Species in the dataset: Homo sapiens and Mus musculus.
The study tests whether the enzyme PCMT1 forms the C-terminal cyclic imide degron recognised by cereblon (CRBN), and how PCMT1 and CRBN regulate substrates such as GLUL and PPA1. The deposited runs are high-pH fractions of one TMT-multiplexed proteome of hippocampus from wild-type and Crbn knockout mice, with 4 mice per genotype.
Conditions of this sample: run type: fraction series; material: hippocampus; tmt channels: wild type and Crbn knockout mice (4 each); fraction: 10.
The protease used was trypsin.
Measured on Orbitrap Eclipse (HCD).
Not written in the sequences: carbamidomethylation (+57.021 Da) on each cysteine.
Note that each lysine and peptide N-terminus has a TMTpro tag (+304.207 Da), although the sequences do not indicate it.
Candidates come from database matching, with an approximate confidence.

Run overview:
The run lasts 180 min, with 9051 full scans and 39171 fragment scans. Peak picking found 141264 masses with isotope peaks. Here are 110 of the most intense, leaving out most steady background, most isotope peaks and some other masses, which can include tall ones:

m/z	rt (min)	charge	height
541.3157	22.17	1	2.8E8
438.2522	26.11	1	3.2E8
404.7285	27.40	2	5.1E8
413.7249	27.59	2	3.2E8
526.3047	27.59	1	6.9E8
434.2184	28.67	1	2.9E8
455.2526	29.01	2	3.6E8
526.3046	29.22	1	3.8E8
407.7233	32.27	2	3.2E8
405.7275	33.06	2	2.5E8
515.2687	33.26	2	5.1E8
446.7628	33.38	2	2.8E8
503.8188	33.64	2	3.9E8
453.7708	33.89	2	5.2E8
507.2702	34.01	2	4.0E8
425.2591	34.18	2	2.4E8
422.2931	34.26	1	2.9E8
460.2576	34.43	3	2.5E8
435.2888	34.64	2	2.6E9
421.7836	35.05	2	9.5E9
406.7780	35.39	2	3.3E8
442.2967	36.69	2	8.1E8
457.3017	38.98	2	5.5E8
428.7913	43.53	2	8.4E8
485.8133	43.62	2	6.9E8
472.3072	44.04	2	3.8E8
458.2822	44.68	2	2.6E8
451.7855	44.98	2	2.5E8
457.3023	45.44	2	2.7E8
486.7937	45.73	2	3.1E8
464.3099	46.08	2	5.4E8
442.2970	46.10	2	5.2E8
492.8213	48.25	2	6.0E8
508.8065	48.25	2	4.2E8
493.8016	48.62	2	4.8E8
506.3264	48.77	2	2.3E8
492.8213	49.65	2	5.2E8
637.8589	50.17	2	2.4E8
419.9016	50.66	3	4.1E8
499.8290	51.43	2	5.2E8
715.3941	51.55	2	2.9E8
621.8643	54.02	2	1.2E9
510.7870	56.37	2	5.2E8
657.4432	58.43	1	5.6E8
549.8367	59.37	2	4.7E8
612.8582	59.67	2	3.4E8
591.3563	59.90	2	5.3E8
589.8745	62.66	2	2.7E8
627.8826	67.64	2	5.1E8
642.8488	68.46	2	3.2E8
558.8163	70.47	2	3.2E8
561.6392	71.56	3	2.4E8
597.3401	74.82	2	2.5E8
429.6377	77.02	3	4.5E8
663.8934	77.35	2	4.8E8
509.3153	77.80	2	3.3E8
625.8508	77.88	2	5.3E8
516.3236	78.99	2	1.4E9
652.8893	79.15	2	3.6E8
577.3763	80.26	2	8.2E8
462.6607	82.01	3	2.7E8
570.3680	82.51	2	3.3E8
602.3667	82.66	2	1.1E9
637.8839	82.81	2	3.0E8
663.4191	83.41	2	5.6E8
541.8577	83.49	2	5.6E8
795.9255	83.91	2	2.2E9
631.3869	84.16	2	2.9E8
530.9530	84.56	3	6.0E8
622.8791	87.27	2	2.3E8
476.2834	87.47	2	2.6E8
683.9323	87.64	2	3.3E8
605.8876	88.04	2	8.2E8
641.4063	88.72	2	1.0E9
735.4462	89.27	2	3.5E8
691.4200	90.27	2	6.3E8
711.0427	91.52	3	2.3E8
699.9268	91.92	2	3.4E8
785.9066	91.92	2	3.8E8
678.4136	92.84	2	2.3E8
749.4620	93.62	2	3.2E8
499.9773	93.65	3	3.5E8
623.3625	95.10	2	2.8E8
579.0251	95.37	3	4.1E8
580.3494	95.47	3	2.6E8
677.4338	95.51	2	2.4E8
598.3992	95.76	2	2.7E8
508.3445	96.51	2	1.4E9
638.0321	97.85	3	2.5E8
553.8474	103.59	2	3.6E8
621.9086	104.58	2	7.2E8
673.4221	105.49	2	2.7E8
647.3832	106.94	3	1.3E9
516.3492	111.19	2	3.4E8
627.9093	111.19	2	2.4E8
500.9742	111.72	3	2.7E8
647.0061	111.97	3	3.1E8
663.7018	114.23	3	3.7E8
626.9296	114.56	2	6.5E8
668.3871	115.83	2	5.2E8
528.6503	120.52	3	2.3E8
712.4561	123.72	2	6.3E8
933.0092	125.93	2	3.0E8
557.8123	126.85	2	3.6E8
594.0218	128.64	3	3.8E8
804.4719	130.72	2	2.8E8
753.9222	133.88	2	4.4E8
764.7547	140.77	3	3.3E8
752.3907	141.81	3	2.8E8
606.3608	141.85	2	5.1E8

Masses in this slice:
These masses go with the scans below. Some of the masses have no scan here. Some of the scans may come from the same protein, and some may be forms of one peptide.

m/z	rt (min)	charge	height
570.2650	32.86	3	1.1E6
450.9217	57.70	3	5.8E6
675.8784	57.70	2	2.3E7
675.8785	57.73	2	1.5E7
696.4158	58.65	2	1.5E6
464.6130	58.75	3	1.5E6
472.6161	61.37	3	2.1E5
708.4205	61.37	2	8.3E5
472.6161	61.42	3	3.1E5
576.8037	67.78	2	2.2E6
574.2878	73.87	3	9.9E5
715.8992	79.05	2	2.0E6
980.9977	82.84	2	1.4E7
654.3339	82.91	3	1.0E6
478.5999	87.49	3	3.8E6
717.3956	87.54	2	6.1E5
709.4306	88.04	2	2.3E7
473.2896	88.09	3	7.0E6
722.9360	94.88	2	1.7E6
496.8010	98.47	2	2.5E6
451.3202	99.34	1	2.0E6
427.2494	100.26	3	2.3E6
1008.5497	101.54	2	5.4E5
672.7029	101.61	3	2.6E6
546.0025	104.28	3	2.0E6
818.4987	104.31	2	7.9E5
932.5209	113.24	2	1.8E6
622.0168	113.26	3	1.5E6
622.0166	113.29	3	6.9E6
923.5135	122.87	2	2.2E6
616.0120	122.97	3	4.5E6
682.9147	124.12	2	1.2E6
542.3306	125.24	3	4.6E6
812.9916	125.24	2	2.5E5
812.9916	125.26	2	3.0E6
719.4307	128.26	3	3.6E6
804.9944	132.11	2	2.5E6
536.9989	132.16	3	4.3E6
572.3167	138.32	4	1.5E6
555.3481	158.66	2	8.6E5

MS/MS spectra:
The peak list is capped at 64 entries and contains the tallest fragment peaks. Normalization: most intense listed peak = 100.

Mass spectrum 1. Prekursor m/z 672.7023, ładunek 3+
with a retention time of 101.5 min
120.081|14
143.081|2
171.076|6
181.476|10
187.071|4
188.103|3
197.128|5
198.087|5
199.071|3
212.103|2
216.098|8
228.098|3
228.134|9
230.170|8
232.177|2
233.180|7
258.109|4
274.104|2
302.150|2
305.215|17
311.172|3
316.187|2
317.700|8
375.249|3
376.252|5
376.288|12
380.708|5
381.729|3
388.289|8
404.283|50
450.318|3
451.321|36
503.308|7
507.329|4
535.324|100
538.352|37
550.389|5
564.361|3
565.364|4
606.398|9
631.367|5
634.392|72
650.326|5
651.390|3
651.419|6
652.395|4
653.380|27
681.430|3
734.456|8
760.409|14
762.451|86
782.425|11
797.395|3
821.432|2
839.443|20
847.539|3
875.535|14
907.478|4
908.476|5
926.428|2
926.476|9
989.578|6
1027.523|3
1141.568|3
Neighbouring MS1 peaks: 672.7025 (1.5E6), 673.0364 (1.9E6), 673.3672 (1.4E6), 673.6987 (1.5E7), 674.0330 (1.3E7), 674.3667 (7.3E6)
Sequence: VMVQINTSGEDSK
Confidence: high
From: Pyridoxal phosphate homeostasis protein (Plpbp, Q9Z2Y8)
Peak labels: 187.07 = internal GE; 188.10 = internal NT-CO; 198.09 = internal NT-H2O; 216.10 = internal NT; 228.13 = internal VQ; 274.10 = internal SGE; 305.22 = whole tag; 376.29 = a1; 404.28 = b1; 451.32 = y1; 507.33 = a2; 535.32 = b2; 538.35 = y2; 606.40 = a3; 634.39 = b3; 653.38 = y3; 734.46 = a4; 762.45 = b4; 782.43 = y4; 821.43 = y5-H2O; 839.44 = y5; 847.54 = a5; 875.54 = b5; 926.48 = y6; 989.58 = b6; 1027.52 = y7; 1141.57 = y8

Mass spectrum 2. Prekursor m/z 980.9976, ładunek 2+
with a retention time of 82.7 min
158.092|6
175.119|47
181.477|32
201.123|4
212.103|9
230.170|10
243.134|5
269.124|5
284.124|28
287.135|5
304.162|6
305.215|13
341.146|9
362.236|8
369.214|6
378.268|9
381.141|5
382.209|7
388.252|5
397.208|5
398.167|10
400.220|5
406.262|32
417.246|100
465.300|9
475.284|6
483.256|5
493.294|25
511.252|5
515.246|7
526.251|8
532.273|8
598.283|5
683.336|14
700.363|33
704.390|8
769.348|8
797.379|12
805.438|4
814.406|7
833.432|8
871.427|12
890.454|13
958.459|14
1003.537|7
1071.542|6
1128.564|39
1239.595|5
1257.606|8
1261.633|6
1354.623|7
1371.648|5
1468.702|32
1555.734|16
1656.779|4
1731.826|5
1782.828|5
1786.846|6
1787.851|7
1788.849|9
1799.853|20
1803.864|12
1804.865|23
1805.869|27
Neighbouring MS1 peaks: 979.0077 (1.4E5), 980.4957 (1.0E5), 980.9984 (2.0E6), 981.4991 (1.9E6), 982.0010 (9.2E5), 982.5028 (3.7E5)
Sequence: TSPNEGLSGNPADLER
Confidence: high
From: Plasma membrane calcium-transporting ATPase 1 (Atp2b1, G5E829)
Peak labels: 158.09 = y1-NH3; 175.12 = y1; 201.12 = internal LS; 212.10 = internal PN; 243.13 = internal LE; 269.12 = internal GNP; 284.12 = internal PAD; 287.14 = y2-NH3; 304.16 = y2; 305.22 = whole tag; 341.15 = internal PNE; 378.27 = a1; 397.21 = internal PADL; 398.17 = internal PNEG; 400.22 = y3-NH3; 406.26 = b1; 417.25 = y3; 465.30 = a2; 475.28 = b2-H2O; 493.29 = b2; 511.25 = internal PNEGL; 515.25 = y4-NH3; 526.25 = internal PADLE; 532.27 = y4; 598.28 = internal PNEGLS; 683.34 = y6-NH3; 700.36 = y6; 704.39 = b4; 797.38 = y7-NH3; 805.44 = a5; 814.41 = y7; 833.43 = b5; 871.43 = y8; 890.45 = b6; 958.46 = y9; 1003.54 = b7; 1071.54 = y10; 1128.56 = y11; 1239.60 = y12-H2O; 1257.61 = y12; 1261.63 = b10; 1354.62 = y13-NH3; 1371.65 = y13; 1468.70 = y14; 1555.73 = y15

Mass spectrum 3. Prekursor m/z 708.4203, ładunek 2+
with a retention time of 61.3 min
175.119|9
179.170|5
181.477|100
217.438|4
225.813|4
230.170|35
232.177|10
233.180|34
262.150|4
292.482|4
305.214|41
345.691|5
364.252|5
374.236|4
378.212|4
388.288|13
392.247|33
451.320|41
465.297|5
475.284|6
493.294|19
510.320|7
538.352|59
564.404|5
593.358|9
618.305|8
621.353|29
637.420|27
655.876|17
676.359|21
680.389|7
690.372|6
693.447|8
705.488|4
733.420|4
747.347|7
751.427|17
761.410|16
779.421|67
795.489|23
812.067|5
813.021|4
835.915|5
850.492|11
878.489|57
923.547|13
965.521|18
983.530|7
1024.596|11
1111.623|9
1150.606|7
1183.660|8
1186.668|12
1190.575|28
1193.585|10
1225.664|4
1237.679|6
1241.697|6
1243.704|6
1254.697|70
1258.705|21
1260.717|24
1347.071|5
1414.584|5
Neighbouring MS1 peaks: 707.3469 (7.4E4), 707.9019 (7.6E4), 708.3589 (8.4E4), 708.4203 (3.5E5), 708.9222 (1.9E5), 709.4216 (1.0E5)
Sequence: STQSAVSK
Confidence: high
From: NADH dehydrogenase [ubiquinone] iron-sulfur protein 7, mitochondrial (Ndufs7, Q9DC70)
Peak labels: 305.21 = whole tag; 364.25 = a1; 392.25 = b1; 451.32 = y1; 465.30 = a2; 475.28 = b2-H2O; 493.29 = b2; 538.35 = y2; 593.36 = a3; 621.35 = b3; 637.42 = y3; 690.37 = b4-H2O; 751.43 = a5; 761.41 = b5-H2O; 779.42 = b5; 795.49 = y5; 850.49 = a6; 878.49 = b6; 923.55 = y6; 965.52 = b7; 1024.60 = y7

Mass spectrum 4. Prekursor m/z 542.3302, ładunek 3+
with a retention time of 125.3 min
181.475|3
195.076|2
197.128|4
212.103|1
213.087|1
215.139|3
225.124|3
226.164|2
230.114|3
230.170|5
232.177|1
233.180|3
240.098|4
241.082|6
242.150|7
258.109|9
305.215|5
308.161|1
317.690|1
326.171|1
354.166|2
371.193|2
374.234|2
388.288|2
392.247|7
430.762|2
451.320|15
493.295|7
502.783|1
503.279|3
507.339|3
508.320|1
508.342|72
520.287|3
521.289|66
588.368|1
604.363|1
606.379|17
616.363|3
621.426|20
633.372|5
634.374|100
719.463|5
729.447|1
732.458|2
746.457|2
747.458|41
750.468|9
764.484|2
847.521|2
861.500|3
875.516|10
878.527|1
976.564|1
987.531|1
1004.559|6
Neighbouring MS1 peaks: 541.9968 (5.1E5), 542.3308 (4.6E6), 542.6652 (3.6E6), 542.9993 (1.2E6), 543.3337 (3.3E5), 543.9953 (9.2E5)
Sequence: SEILQELGK
Confidence: high
From: Glutaminase kidney isoform, mitochondrial (Gls, D3Z7P3)
Peak labels: 226.16 = y1++; 230.11 = internal QE-CO; 240.10 = internal QE-H2O; 242.15 = internal LQ; 258.11 = internal QE; 305.22 = whole tag; 371.19 = internal LQE; 392.25 = b1; 430.76 = y5-H2O++; 451.32 = y1; 493.30 = a2; 503.28 = b2-H2O; 508.34 = y2; 521.29 = b2; 606.38 = a3; 616.36 = b3-H2O; 621.43 = y3; 634.37 = b3; 719.46 = a4; 729.45 = b4-H2O; 732.46 = y4-H2O; 747.46 = b4; 750.47 = y4; 847.52 = a5; 861.50 = y5-NH3; 875.52 = b5; 878.53 = y5; 976.56 = a6; 987.53 = b6-NH3; 1004.56 = b6

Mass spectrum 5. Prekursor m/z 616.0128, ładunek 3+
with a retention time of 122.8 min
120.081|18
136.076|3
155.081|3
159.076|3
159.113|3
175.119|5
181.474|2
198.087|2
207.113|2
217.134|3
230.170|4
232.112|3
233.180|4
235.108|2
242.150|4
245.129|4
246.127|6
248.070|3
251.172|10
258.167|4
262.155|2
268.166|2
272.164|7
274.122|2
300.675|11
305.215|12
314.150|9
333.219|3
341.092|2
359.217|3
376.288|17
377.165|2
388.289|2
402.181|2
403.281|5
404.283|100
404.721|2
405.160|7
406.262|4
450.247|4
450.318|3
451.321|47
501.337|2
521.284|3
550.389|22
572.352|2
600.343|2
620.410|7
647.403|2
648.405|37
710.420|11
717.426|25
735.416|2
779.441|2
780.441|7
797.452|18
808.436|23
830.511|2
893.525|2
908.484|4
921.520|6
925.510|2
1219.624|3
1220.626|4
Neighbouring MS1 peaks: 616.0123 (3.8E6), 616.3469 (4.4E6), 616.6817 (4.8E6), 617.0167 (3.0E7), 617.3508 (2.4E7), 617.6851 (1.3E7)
Sequence: VPFCLQSCVK
Confidence: high
From: Glutaminase kidney isoform, mitochondrial (Gls, D3Z7P3)
Peak labels: 120.08 = F immonium; 217.13 = internal PF-CO; 242.15 = internal LQ; 245.13 = internal PF; 246.13 = internal CL-CO; 248.07 = internal SC; 274.12 = internal CL; 305.22 = whole tag; 376.29 = a1; 402.18 = internal CLQ; 404.28 = b1; 405.16 = internal PFC; 451.32 = y1; 501.34 = b2; 550.39 = y2; 620.41 = a3; 648.41 = b3; 710.42 = y3; 779.44 = y4-H2O; 780.44 = a4; 797.45 = y4; 808.44 = b4; 893.53 = a5; 908.48 = y5-NH3; 921.52 = b5; 925.51 = y5

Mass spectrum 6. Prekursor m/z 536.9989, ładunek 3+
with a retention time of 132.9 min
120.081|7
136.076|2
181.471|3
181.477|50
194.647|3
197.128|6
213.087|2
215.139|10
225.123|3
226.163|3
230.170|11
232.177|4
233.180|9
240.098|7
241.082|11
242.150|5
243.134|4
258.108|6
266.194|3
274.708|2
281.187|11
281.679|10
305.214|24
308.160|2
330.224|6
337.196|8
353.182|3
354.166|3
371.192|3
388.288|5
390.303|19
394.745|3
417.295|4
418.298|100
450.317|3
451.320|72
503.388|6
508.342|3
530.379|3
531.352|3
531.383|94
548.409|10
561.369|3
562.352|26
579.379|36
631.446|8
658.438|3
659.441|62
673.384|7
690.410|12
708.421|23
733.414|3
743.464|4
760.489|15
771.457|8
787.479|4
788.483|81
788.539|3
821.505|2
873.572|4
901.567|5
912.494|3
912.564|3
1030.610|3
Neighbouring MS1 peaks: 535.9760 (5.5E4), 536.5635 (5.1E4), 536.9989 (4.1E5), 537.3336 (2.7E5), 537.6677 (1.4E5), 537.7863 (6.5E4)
Sequence: LLQELEQK
Confidence: high
From: Coiled-coil domain-containing protein 92 (Ccdc92, Q8VDN4)
Peak labels: 215.14 = internal EL-CO; 225.12 = internal EL-H2O; 226.16 = y1++; 240.10 = internal QE-H2O; 242.15 = internal LQ; 243.13 = internal EL; 258.11 = internal QE; 281.68 = y2-NH3++; 305.21 = whole tag; 353.18 = internal LQE-H2O; 371.19 = internal LQE; 390.30 = a1; 418.30 = b1; 451.32 = y1; 503.39 = a2; 531.38 = b2; 561.37 = y2-H2O; 562.35 = y2-NH3; 579.38 = y2; 631.45 = a3; 659.44 = b3; 690.41 = y3-H2O; 708.42 = y3; 760.49 = a4; 771.46 = b4-NH3; 788.48 = b4; 821.51 = y4; 873.57 = a5; 901.57 = b5; 1030.61 = b6

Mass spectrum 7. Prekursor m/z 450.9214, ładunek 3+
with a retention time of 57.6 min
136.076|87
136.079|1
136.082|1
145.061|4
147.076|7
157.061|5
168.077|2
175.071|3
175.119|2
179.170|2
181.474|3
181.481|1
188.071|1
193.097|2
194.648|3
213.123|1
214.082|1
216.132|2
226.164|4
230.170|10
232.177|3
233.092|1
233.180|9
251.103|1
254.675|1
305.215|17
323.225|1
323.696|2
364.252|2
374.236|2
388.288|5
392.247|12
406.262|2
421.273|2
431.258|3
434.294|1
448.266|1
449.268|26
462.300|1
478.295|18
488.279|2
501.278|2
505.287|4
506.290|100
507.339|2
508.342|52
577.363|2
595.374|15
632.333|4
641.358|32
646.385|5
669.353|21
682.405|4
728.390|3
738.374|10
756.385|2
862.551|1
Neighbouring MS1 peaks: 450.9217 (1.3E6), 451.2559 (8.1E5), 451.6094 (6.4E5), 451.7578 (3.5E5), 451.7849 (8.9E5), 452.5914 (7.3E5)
Sequence: SGGYSSGK
Confidence: high
From: Protein disulfide-isomerase A6 (Pdia6, Q922R8)
Peak labels: 136.08 = Y immonium; 145.06 = internal SG; 147.08 = internal SS-CO; 157.06 = internal SS-H2O; 175.07 = internal SS; 226.16 = y1++; 233.09 = internal YS-H2O; 251.10 = internal YS; 254.68 = y2++; 305.22 = whole tag; 364.25 = a1; 392.25 = b1; 421.27 = a2; 431.26 = b2-H2O; 434.29 = y1-NH3; 449.27 = b2; 478.30 = a3; 488.28 = b3-H2O; 506.29 = b3; 508.34 = y2; 577.36 = y3-H2O; 595.37 = y3; 641.36 = a4; 669.35 = b4; 682.41 = y4; 728.39 = a5; 738.37 = b5-H2O; 756.39 = b5

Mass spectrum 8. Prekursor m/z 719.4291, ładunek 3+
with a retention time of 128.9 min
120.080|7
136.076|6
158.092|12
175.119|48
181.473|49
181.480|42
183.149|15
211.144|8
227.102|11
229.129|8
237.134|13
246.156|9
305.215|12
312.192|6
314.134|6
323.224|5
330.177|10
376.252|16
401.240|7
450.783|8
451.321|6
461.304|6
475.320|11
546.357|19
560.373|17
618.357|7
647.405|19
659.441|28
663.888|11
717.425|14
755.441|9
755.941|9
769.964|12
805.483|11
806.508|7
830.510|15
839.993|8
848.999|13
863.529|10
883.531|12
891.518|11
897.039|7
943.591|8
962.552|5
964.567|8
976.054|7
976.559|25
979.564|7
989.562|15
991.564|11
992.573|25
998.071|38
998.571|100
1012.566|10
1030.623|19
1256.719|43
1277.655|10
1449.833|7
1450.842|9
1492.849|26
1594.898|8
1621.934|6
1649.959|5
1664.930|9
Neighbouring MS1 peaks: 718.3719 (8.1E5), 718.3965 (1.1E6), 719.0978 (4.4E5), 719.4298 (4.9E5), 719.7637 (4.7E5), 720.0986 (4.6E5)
Sequence: AVATPRPESIIVASITAR
Confidence: high
From: Serine/arginine repetitive matrix protein 4 (Srrm4, Q8BKA3)
Peak labels: 158.09 = y1-NH3; 175.12 = y1; 227.10 = internal PE; 229.13 = y2-NH3; 246.16 = y2; 305.22 = whole tag; 314.13 = internal PES; 330.18 = y3-NH3; 376.25 = b1; 450.78 = b6++; 475.32 = b2; 546.36 = b3; 618.36 = y6; 647.41 = b4; 663.89 = b10++; 717.43 = y7; 755.44 = y14++; 755.94 = y14++ isotope; 769.96 = b12++; 805.48 = b13++; 830.51 = y8; 839.99 = b14-H2O++; 849.00 = b14++; 883.53 = b6-NH3; 943.59 = y9; 1030.62 = y10; 1256.72 = y12; 1492.85 = y14-NH3; 1664.93 = y16-NH3

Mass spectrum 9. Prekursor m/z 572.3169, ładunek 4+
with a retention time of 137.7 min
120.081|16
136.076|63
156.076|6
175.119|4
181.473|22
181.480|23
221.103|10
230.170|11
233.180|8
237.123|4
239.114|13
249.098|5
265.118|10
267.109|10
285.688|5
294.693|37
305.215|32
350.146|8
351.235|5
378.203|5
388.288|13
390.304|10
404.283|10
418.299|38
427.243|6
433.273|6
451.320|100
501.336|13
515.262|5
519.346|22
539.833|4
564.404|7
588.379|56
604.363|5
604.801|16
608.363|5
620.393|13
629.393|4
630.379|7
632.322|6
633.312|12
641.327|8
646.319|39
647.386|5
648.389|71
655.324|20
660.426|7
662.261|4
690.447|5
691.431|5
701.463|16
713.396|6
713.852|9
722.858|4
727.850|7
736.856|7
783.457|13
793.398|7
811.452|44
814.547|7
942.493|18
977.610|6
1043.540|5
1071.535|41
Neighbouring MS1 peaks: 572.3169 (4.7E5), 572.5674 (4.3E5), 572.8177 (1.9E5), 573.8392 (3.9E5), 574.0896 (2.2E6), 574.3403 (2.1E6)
Sequence: LTEYMEHTYLIHK
Confidence: high
From: Oxysterol-binding protein-related protein 1 (Osbpl1a, Q91XL9)
Peak labels: 136.08 = Y immonium; 221.10 = internal HT-H2O; 237.12 = internal TY-CO; 239.11 = internal HT; 249.10 = internal EH-H2O; 265.12 = internal TY; 267.11 = internal EH; 294.69 = y2++; 305.22 = whole tag; 351.24 = y3++; 378.20 = internal TYL; 390.30 = a1; 418.30 = b1; 451.32 = y1; 501.34 = b2-H2O; 515.26 = internal HTYL; 519.35 = b2; 539.83 = y6++; 588.38 = y2; 604.80 = b7++; 608.36 = y7++; 620.39 = a3; 630.38 = b3-H2O; 646.32 = b8-H2O++; 648.39 = b3; 655.32 = b8++; 701.46 = y3; 727.85 = b9-H2O++; 736.86 = b9++; 783.46 = a4; 793.40 = b10++; 811.45 = b4; 814.55 = y4; 942.49 = b5; 977.61 = y5; 1043.54 = a6; 1071.54 = b6

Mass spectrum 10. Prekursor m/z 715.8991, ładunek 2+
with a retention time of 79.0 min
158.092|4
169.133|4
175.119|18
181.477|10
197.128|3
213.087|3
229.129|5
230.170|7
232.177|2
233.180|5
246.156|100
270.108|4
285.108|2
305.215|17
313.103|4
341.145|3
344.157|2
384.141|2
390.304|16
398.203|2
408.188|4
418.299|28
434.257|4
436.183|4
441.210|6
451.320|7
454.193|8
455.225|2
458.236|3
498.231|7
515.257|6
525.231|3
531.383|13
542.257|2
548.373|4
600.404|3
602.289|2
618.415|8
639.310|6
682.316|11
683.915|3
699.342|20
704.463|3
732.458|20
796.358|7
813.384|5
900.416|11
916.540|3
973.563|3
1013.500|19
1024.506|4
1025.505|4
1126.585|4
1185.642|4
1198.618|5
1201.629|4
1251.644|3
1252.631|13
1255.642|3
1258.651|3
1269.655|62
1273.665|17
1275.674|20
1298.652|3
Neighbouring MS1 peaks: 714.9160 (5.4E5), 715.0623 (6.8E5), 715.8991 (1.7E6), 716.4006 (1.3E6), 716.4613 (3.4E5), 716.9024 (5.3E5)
Sequence: ILSNPSGPDAR
Confidence: high
From: Phosphoethanolamine/phosphocholine phosphatase (Phospho1, Q8R2H9)
Peak labels: 158.09 = y1-NH3; 175.12 = y1; 213.09 = internal PD; 229.13 = y2-NH3; 246.16 = y2; 270.11 = internal GPD; 305.22 = whole tag; 341.15 = internal GPDA; 344.16 = y3-NH3; 390.30 = a1; 418.30 = b1; 441.21 = y4-NH3; 454.19 = internal PSGPD; 458.24 = y4; 498.23 = y5-NH3; 515.26 = y5; 525.23 = internal PSGPDA; 531.38 = b2; 600.40 = b3-H2O; 602.29 = y6; 618.42 = b3; 682.32 = y7-NH3; 699.34 = y7; 704.46 = a4; 732.46 = b4; 796.36 = y8-NH3; 813.38 = y8; 900.42 = y9; 916.54 = b6; 973.56 = b7; 1013.50 = y10; 1185.64 = b9

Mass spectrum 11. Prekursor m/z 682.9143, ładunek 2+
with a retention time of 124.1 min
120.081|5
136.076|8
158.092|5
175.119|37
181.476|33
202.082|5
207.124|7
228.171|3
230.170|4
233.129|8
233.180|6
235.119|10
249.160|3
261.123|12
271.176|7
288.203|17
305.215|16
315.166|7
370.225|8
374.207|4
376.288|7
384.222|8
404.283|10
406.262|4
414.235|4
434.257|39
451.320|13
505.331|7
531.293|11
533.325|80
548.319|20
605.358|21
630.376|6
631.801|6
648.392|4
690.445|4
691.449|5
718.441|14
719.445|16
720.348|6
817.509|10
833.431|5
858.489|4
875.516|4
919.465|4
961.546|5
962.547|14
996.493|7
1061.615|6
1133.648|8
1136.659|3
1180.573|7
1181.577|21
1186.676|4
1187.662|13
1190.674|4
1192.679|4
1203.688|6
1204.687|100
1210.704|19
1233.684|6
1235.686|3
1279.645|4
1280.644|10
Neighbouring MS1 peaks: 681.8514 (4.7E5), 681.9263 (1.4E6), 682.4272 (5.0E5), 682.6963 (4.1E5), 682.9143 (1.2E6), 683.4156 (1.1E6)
Sequence: VSNLVPYLR
Confidence: high
From: ATP-binding cassette sub-family G member 1 (Abcg1, Q64343)
Peak labels: 136.08 = Y immonium; 158.09 = y1-NH3; 175.12 = y1; 271.18 = y2-NH3; 288.20 = y2; 305.22 = whole tag; 315.17 = internal SNL; 374.21 = internal PYL; 376.29 = a1; 404.28 = b1; 414.24 = internal SNLV; 531.29 = y4-NH3; 548.32 = y4; 605.36 = b3; 690.45 = a4; 718.44 = b4; 817.51 = b5; 961.55 = y8
Probable co-eluting peptide: EVPHVGGFGCTLAELR [z=3] - 533.33 = b2; 630.38 = b3; 919.47 = y8; 1180.57 = y11; 1279.65 = y12

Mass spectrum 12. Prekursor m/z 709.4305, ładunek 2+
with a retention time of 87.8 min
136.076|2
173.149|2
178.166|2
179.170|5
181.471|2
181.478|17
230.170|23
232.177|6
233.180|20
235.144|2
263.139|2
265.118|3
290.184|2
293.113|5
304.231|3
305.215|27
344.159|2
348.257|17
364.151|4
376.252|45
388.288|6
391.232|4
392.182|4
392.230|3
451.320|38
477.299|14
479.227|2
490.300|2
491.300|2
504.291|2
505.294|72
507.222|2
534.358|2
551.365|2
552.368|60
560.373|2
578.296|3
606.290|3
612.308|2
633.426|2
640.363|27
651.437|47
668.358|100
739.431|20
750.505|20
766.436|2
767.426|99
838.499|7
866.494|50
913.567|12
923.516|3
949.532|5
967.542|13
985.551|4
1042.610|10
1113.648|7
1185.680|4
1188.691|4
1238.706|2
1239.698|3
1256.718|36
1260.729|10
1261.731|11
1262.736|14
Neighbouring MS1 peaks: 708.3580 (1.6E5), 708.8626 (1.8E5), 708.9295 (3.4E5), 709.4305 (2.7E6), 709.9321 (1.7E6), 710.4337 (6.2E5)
Sequence: AEYVVTK
Confidence: high
From: NADH dehydrogenase [ubiquinone] iron-sulfur protein 7, mitochondrial (Ndufs7, Q9DC70)
Peak labels: 136.08 = Y immonium; 235.14 = internal YV-CO; 263.14 = internal YV; 265.12 = internal EY-CO; 293.11 = internal EY; 305.22 = whole tag; 348.26 = a1; 376.25 = b1; 392.18 = internal EYV; 451.32 = y1; 477.30 = a2; 505.29 = b2; 534.36 = y2-H2O; 552.37 = y2; 633.43 = y3-H2O; 640.36 = a3; 651.44 = y3; 668.36 = b3; 739.43 = a4; 750.51 = y4; 767.43 = b4; 838.50 = a5; 866.49 = b5; 913.57 = y5; 949.53 = b6-H2O; 967.54 = b6; 1042.61 = y6

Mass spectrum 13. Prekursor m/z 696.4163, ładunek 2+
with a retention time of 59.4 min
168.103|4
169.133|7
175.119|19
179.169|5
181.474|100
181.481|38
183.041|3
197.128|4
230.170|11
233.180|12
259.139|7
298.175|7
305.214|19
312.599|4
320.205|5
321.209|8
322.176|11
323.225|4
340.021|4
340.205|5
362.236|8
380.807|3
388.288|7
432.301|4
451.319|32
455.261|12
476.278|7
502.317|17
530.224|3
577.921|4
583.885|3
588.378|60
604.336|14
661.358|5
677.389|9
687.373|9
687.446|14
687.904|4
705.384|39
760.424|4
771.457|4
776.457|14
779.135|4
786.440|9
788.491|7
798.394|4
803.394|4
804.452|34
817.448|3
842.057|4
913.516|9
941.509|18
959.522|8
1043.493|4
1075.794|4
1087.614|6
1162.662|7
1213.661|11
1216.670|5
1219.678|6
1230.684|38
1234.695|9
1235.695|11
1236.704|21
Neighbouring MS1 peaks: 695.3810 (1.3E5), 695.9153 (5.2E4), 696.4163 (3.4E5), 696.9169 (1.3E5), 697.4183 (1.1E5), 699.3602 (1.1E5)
Sequence: GNQTVHK
Confidence: high
From: Glutaminase kidney isoform, mitochondrial (Gls, D3Z7P3)
Peak labels: 305.21 = whole tag; 362.24 = b1; 451.32 = y1; 476.28 = b2; 588.38 = y2; 604.34 = b3; 677.39 = a4; 687.37 = b4-H2O; 687.45 = y3; 687.90 = parent-NH3++; 705.38 = b4; 776.46 = a5; 786.44 = b5-H2O; 788.49 = y4; 804.45 = b5; 913.52 = a6; 941.51 = b6

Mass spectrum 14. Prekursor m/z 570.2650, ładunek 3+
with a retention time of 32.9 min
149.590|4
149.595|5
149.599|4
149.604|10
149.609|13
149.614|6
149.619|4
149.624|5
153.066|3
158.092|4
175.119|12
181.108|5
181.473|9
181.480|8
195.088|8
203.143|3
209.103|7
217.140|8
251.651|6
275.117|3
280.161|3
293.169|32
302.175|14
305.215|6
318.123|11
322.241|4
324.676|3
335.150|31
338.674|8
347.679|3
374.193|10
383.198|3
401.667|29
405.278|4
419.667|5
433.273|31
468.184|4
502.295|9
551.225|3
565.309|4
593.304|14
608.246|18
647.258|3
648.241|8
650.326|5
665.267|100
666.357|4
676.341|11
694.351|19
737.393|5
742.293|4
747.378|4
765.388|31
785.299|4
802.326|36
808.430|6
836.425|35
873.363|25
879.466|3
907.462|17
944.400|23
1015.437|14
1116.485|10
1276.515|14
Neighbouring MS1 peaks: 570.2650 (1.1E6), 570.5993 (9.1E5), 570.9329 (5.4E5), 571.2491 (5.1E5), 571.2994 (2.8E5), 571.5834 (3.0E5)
Sequence: QCTAAAHGGSECR
Confidence: high
From: Adhesion G protein-coupled receptor B3 (Adgrb3, Q80ZF8)
Peak labels: 158.09 = y1-NH3; 175.12 = y1; 181.11 = internal AH-CO; 195.09 = internal HG; 209.10 = internal AH; 305.22 = whole tag; 318.12 = y2-NH3; 335.15 = y2; 401.67 = y7++; 405.28 = a1; 433.27 = b1; 551.23 = y4; 565.31 = a2; 593.30 = b2; 608.25 = y5; 647.26 = y6-H2O; 648.24 = y6-NH3; 665.27 = y6; 666.36 = a3; 676.34 = b3-H2O; 694.35 = b3; 737.39 = a4; 747.38 = b4-H2O; 765.39 = b4; 785.30 = y7-NH3; 802.33 = y7; 808.43 = a5; 836.43 = b5; 873.36 = y8; 879.47 = a6; 907.46 = b6; 944.40 = y9; 1015.44 = y10; 1116.49 = y11; 1276.52 = y12

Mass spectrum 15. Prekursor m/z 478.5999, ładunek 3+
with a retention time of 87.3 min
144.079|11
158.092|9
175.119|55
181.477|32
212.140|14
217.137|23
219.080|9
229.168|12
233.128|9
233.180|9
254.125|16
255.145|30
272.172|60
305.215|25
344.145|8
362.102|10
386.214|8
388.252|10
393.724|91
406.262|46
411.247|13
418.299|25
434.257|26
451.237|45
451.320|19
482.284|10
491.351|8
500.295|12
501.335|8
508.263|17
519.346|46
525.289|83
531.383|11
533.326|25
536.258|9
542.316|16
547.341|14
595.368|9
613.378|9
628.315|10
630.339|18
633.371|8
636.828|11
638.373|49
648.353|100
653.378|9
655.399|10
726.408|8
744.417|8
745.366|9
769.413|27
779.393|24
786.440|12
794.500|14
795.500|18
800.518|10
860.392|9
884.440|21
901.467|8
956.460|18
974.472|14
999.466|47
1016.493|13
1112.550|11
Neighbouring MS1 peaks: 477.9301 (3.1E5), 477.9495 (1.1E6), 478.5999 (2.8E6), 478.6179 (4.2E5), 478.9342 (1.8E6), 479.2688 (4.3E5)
Sequence: LDDMINRPR
Confidence: high
From: Ubiquitin carboxyl-terminal hydrolase 9X (Usp9x, P70398) (or a close relative)
Peak labels: 158.09 = y1-NH3; 175.12 = y1; 255.15 = y2-NH3; 272.17 = y2; 305.22 = whole tag; 362.10 = internal DDM; 393.72 = y6++; 411.25 = y3-NH3; 418.30 = b1; 451.24 = y7++; 525.29 = y4-NH3; 533.33 = b2; 542.32 = y4; 630.34 = b8++; 638.37 = y5-NH3; 648.35 = b3; 655.40 = y5; 769.41 = y6-NH3; 779.39 = b4; 786.44 = y6; 884.44 = y7-NH3; 901.47 = y7; 999.47 = y8-NH3; 1016.49 = y8

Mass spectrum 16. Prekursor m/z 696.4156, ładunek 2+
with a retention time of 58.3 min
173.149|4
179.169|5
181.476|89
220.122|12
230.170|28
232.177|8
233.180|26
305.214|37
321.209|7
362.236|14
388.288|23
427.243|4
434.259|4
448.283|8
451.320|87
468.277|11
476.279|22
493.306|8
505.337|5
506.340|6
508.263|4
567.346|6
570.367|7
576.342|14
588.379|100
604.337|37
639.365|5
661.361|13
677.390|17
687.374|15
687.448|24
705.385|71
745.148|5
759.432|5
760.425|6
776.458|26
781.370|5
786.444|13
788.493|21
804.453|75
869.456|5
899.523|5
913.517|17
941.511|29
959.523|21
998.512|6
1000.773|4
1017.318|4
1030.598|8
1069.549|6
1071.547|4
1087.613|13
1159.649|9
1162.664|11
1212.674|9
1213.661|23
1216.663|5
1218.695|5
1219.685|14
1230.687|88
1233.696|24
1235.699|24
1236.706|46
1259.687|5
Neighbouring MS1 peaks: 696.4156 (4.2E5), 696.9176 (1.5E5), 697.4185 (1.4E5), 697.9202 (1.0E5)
Same precursor as scan 13. Recurring here: scan 13's b3, b4, b5, b6, y1, y2, y3 and y4.
Sequence: GNQTVHK
Confidence: high
From: Glutaminase kidney isoform, mitochondrial (Gls, D3Z7P3)
Peak labels: 305.21 = whole tag; 362.24 = b1; 448.28 = a2; 451.32 = y1; 476.28 = b2; 570.37 = y2-H2O; 576.34 = a3; 588.38 = y2; 604.34 = b3; 677.39 = a4; 687.37 = b4-H2O; 687.45 = y3; 705.39 = b4; 776.46 = a5; 786.44 = b5-H2O; 788.49 = y4; 804.45 = b5; 899.52 = y5-NH3; 913.52 = a6; 941.51 = b6; 1030.60 = y6

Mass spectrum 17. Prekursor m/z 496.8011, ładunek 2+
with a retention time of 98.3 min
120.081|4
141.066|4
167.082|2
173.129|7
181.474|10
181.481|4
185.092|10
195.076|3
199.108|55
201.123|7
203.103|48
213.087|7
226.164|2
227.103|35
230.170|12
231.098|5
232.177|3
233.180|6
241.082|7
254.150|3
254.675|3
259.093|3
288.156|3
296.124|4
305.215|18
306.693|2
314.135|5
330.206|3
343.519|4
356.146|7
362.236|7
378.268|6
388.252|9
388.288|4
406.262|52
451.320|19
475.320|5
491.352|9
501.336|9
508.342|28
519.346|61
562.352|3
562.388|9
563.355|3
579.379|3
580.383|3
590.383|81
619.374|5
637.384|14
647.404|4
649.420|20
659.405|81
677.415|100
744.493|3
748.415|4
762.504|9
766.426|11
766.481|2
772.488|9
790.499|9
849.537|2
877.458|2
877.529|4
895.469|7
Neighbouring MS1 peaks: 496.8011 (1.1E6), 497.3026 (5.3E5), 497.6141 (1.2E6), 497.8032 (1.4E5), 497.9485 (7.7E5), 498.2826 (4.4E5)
Sequence: AITSLSP
Confidence: low
Alternatives: AITLSSP (very low); AITISSP (very low); ALTLSSP (very low)
Peak labels, taking the likeliest candidate: 185.09 = y2-H2O; 203.10 = y2; 288.16 = internal SLS; 305.22 = whole tag; 562.39 = a3; 590.38 = b3; 649.42 = a4; 659.41 = b4-H2O; 677.42 = b4; 762.50 = a5; 772.49 = b5-H2O; 790.50 = b5; 849.54 = a6; 877.53 = b6

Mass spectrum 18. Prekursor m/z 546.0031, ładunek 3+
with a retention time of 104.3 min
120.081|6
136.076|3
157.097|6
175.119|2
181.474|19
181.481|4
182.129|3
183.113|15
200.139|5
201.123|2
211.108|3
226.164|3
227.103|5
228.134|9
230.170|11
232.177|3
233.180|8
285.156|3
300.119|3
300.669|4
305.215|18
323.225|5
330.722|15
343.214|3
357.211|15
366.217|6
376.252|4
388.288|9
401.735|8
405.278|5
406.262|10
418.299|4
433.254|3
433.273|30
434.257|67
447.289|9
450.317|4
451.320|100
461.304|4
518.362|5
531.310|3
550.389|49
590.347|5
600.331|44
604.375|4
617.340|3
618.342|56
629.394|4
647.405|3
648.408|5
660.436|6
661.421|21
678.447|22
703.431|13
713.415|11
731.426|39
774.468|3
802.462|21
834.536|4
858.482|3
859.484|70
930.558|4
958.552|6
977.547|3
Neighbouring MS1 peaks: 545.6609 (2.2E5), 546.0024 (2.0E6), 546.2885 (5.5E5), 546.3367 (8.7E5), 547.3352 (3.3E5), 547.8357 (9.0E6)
Sequence: EPSLAGVQVK
Confidence: high
From: Histone deacetylase 4 (Hdac4, Q6NZM9)
Peak labels: 157.10 = internal GV; 183.11 = internal SL-H2O; 200.14 = internal VQ-CO; 201.12 = internal SL; 226.16 = y1++; 228.13 = internal VQ; 285.16 = internal GVQ; 305.22 = whole tag; 406.26 = a1; 434.26 = b1; 451.32 = y1; 531.31 = b2; 550.39 = y2; 590.35 = a3; 600.33 = b3-H2O; 618.34 = b3; 660.44 = y3-H2O; 661.42 = y3-NH3; 678.45 = y3; 703.43 = a4; 713.42 = b4-H2O; 731.43 = b4; 774.47 = a5; 802.46 = b5; 834.54 = y5; 859.48 = b6; 930.56 = a7; 958.55 = b7

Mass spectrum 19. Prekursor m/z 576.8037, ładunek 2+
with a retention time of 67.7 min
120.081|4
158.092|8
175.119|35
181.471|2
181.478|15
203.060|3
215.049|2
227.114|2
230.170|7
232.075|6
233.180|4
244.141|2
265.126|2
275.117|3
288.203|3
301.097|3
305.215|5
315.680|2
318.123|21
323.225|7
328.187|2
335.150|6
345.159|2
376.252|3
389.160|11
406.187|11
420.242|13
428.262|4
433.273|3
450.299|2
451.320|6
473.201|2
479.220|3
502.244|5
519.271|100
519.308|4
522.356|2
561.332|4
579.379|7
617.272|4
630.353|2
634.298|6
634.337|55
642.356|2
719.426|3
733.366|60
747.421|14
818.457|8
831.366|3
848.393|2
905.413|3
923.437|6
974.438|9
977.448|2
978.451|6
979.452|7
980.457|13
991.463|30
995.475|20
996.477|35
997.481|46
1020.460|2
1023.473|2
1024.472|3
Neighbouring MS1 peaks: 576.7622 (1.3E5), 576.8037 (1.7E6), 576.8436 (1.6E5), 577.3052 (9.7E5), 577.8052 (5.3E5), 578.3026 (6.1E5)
Sequence: DVDLACR
Confidence: low
Alternatives: DVDIACR (low)
From: Adhesion G protein-coupled receptor B3 (Adgrb3, Q80ZF8) (or a close relative)
Peak labels, taking the likeliest candidate: 158.09 = y1-NH3; 175.12 = y1; 232.08 = internal AC; 305.22 = whole tag; 318.12 = y2-NH3; 328.19 = internal VDL; 335.15 = y2; 345.16 = internal LAC; 389.16 = y3-NH3; 406.19 = y3; 420.24 = b1; 502.24 = y4-NH3; 519.27 = y4; 519.31 = b2; 617.27 = y5-NH3; 634.30 = y5; 634.34 = b3; 719.43 = a4; 733.37 = y6; 747.42 = b4; 818.46 = b5

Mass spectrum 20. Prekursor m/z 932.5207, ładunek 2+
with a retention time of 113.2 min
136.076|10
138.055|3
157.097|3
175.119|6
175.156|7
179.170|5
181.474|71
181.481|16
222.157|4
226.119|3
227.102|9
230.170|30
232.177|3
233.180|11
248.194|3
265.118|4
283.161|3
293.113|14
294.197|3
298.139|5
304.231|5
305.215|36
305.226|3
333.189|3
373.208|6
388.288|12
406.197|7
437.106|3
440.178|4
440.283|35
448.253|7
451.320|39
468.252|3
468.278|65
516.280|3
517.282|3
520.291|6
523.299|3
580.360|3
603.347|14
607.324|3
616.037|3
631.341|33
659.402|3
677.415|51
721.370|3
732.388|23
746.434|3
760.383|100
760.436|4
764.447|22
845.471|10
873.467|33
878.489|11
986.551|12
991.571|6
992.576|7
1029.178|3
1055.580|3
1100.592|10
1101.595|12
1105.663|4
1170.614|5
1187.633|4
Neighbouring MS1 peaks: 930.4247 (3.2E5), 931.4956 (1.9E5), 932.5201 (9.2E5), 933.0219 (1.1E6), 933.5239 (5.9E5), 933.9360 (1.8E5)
Sequence: YYEILNSPEK
Confidence: high
From: 14-3-3 protein beta/alpha (Ywhab, Q9CQV8) (or a close relative)
Peak labels: 136.08 = Y immonium; 227.10 = internal PE; 265.12 = internal YE-CO; 293.11 = internal YE; 305.22 = whole tag; 406.20 = internal YEI; 440.28 = a1; 451.32 = y1; 468.28 = b1; 580.36 = y2; 603.35 = a2; 631.34 = b2; 659.40 = y3-H2O; 677.42 = y3; 732.39 = a3; 746.43 = y4-H2O; 760.38 = b3; 764.45 = y4; 845.47 = a4; 873.47 = b4; 878.49 = y5; 986.55 = b5; 991.57 = y6; 992.58 = y6 isotope; 1100.59 = b6; 1101.60 = b6 isotope; 1187.63 = b7

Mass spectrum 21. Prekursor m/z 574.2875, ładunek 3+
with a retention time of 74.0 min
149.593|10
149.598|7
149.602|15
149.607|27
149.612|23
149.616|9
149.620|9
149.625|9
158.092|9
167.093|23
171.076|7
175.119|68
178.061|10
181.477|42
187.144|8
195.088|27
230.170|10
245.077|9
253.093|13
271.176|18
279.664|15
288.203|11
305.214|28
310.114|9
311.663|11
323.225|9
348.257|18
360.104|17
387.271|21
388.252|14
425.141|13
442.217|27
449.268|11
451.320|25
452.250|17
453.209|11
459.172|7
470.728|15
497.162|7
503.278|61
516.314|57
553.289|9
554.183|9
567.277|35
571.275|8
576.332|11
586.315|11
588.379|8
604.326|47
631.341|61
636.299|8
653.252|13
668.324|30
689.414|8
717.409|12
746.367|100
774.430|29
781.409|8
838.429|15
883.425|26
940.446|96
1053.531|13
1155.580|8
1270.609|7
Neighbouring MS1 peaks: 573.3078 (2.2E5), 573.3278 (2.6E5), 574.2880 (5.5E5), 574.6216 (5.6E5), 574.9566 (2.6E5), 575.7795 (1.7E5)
Sequence: M(ox)DTIGHDDEVIR
Confidence: high
From: Ubiquitin carboxyl-terminal hydrolase 9X (Usp9x, P70398)
Peak labels: 158.09 = y1-NH3; 167.09 = internal GH-CO; 175.12 = y1; 195.09 = internal GH; 245.08 = internal DE; 253.09 = internal HD; 271.18 = y2-NH3; 288.20 = y2; 305.21 = whole tag; 310.11 = internal GHD; 360.10 = internal DDE; 387.27 = y3; 425.14 = internal GHDD; 442.22 = y7++; 452.25 = b1; 459.17 = internal DDEV; 470.73 = y8++; 497.16 = internal HDDE; 503.28 = b2-CH4SO; 516.31 = y4; 567.28 = b2; 604.33 = b3-CH4SO; 631.34 = y5; 668.32 = b3; 717.41 = b4-CH4SO; 746.37 = y6; 774.43 = b5-CH4SO; 781.41 = b4; 838.43 = b5; 883.43 = y7; 940.45 = y8; 1053.53 = y9

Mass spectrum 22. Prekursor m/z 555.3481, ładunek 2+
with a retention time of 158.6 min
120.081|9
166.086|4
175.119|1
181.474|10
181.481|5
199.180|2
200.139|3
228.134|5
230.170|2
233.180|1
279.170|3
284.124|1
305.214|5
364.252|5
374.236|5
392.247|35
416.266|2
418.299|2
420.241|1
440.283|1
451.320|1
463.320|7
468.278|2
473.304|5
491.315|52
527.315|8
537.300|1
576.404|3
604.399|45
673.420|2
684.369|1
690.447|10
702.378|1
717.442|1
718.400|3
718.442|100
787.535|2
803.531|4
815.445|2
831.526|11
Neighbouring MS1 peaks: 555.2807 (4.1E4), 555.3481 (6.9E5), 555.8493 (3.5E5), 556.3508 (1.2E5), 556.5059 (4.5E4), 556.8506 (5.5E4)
Sequence: SVINLLF
Confidence: fairly high
From: Glutaminase kidney isoform, mitochondrial (Gls, D3Z7P3) (or a close relative)
Peak labels: 120.08 = F immonium; 166.09 = y1; 200.14 = internal IN-CO; 228.13 = internal IN; 279.17 = y2; 305.21 = whole tag; 364.25 = a1; 392.25 = b1; 440.28 = internal VINL; 463.32 = a2; 473.30 = b2-H2O; 491.32 = b2; 576.40 = a3; 604.40 = b3; 690.45 = a4; 718.44 = b4; 803.53 = a5; 831.53 = b5

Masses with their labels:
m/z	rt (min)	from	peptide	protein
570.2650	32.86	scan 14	QCTAAAHGGSECR	Adgrb3
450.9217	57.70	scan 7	SGGYSSGK	Pdia6
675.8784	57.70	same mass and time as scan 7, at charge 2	SGGYSSGK	Pdia6
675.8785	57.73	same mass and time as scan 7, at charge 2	SGGYSSGK	Pdia6
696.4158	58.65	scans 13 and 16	GNQTVHK	Gls
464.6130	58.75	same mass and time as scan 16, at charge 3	GNQTVHK	Gls
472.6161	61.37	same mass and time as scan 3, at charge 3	STQSAVSK	Ndufs7
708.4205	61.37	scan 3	STQSAVSK	Ndufs7
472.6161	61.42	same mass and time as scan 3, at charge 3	STQSAVSK	Ndufs7
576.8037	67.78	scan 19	DVDLACR (I or L uncertain)	Adgrb3 (or a close relative)
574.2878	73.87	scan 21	M(ox)DTIGHDDEVIR	Usp9x
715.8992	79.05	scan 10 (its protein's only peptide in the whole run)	ILSNPSGPDAR	Phospho1 (rests on one peptide)
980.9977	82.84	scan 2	TSPNEGLSGNPADLER	Atp2b1
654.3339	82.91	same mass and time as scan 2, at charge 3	TSPNEGLSGNPADLER	Atp2b1
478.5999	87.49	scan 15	LDDMINRPR	Usp9x (or a close relative)
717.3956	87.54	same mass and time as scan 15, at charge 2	LDDMINRPR	Usp9x (or a close relative)
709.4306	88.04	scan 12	AEYVVTK	Ndufs7
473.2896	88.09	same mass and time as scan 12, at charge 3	AEYVVTK	Ndufs7
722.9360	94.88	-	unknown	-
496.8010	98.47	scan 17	AITSLSP (uncertain)	-
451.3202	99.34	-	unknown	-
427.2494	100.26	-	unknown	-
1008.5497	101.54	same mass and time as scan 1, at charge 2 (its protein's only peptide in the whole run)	VMVQINTSGEDSK	Plpbp (rests on one peptide)
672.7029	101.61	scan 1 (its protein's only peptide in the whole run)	VMVQINTSGEDSK	Plpbp (rests on one peptide)
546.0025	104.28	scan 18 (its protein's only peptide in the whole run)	EPSLAGVQVK	Hdac4 (rests on one peptide)
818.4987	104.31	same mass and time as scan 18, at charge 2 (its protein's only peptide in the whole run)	EPSLAGVQVK	Hdac4 (rests on one peptide)
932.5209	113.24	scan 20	YYEILNSPEK	Ywhab (or a close relative)
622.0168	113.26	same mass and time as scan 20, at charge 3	YYEILNSPEK	Ywhab (or a close relative)
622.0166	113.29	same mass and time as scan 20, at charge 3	YYEILNSPEK	Ywhab (or a close relative)
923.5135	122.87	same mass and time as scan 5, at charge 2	VPFCLQSCVK	Gls
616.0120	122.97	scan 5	VPFCLQSCVK	Gls
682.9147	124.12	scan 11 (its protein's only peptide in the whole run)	VSNLVPYLR	Abcg1 (rests on one peptide)
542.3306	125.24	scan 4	SEILQELGK	Gls
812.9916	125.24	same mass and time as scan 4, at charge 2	SEILQELGK	Gls
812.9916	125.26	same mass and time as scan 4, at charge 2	SEILQELGK	Gls
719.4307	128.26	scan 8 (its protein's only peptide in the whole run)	AVATPRPESIIVASITAR	Srrm4 (rests on one peptide)
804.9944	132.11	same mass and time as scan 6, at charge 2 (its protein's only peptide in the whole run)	LLQELEQK	Ccdc92 (rests on one peptide)
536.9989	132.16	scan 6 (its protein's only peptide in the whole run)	LLQELEQK	Ccdc92 (rests on one peptide)
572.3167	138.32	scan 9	LTEYMEHTYLIHK	Osbpl1a
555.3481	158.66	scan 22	SVINLLF	Gls (or a close relative)

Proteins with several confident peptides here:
- Scans 3 and 12: 2 peptides of NADH dehydrogenase [ubiquinone] iron-sulfur protein 7, mitochondrial (Ndufs7, Q9DC70). These scans cover residues 46-53 and 71-77 of its 224 residues.
- Scans 4, 5, 13, 16 and 22: 4 peptides of Glutaminase kidney isoform, mitochondrial (Gls, D3Z7P3). These scans cover residues 77-85, 285-294, 558-564 and 662-668 of its 674 residues. 1 of the peptides could also come from a close relative.
- Scans 14 and 19: 2 peptides of Adhesion G protein-coupled receptor B3 (Adgrb3, Q80ZF8). These scans cover residues 426-438 and 1191-1197 of its 1522 residues. 1 of the peptides could also come from a close relative.
- Scans 15 and 21: 2 peptides of Ubiquitin carboxyl-terminal hydrolase 9X (Usp9x, P70398). These scans cover residues 75-83 and 1956-1967 of its 2559 residues. 1 of the peptides could also come from a close relative.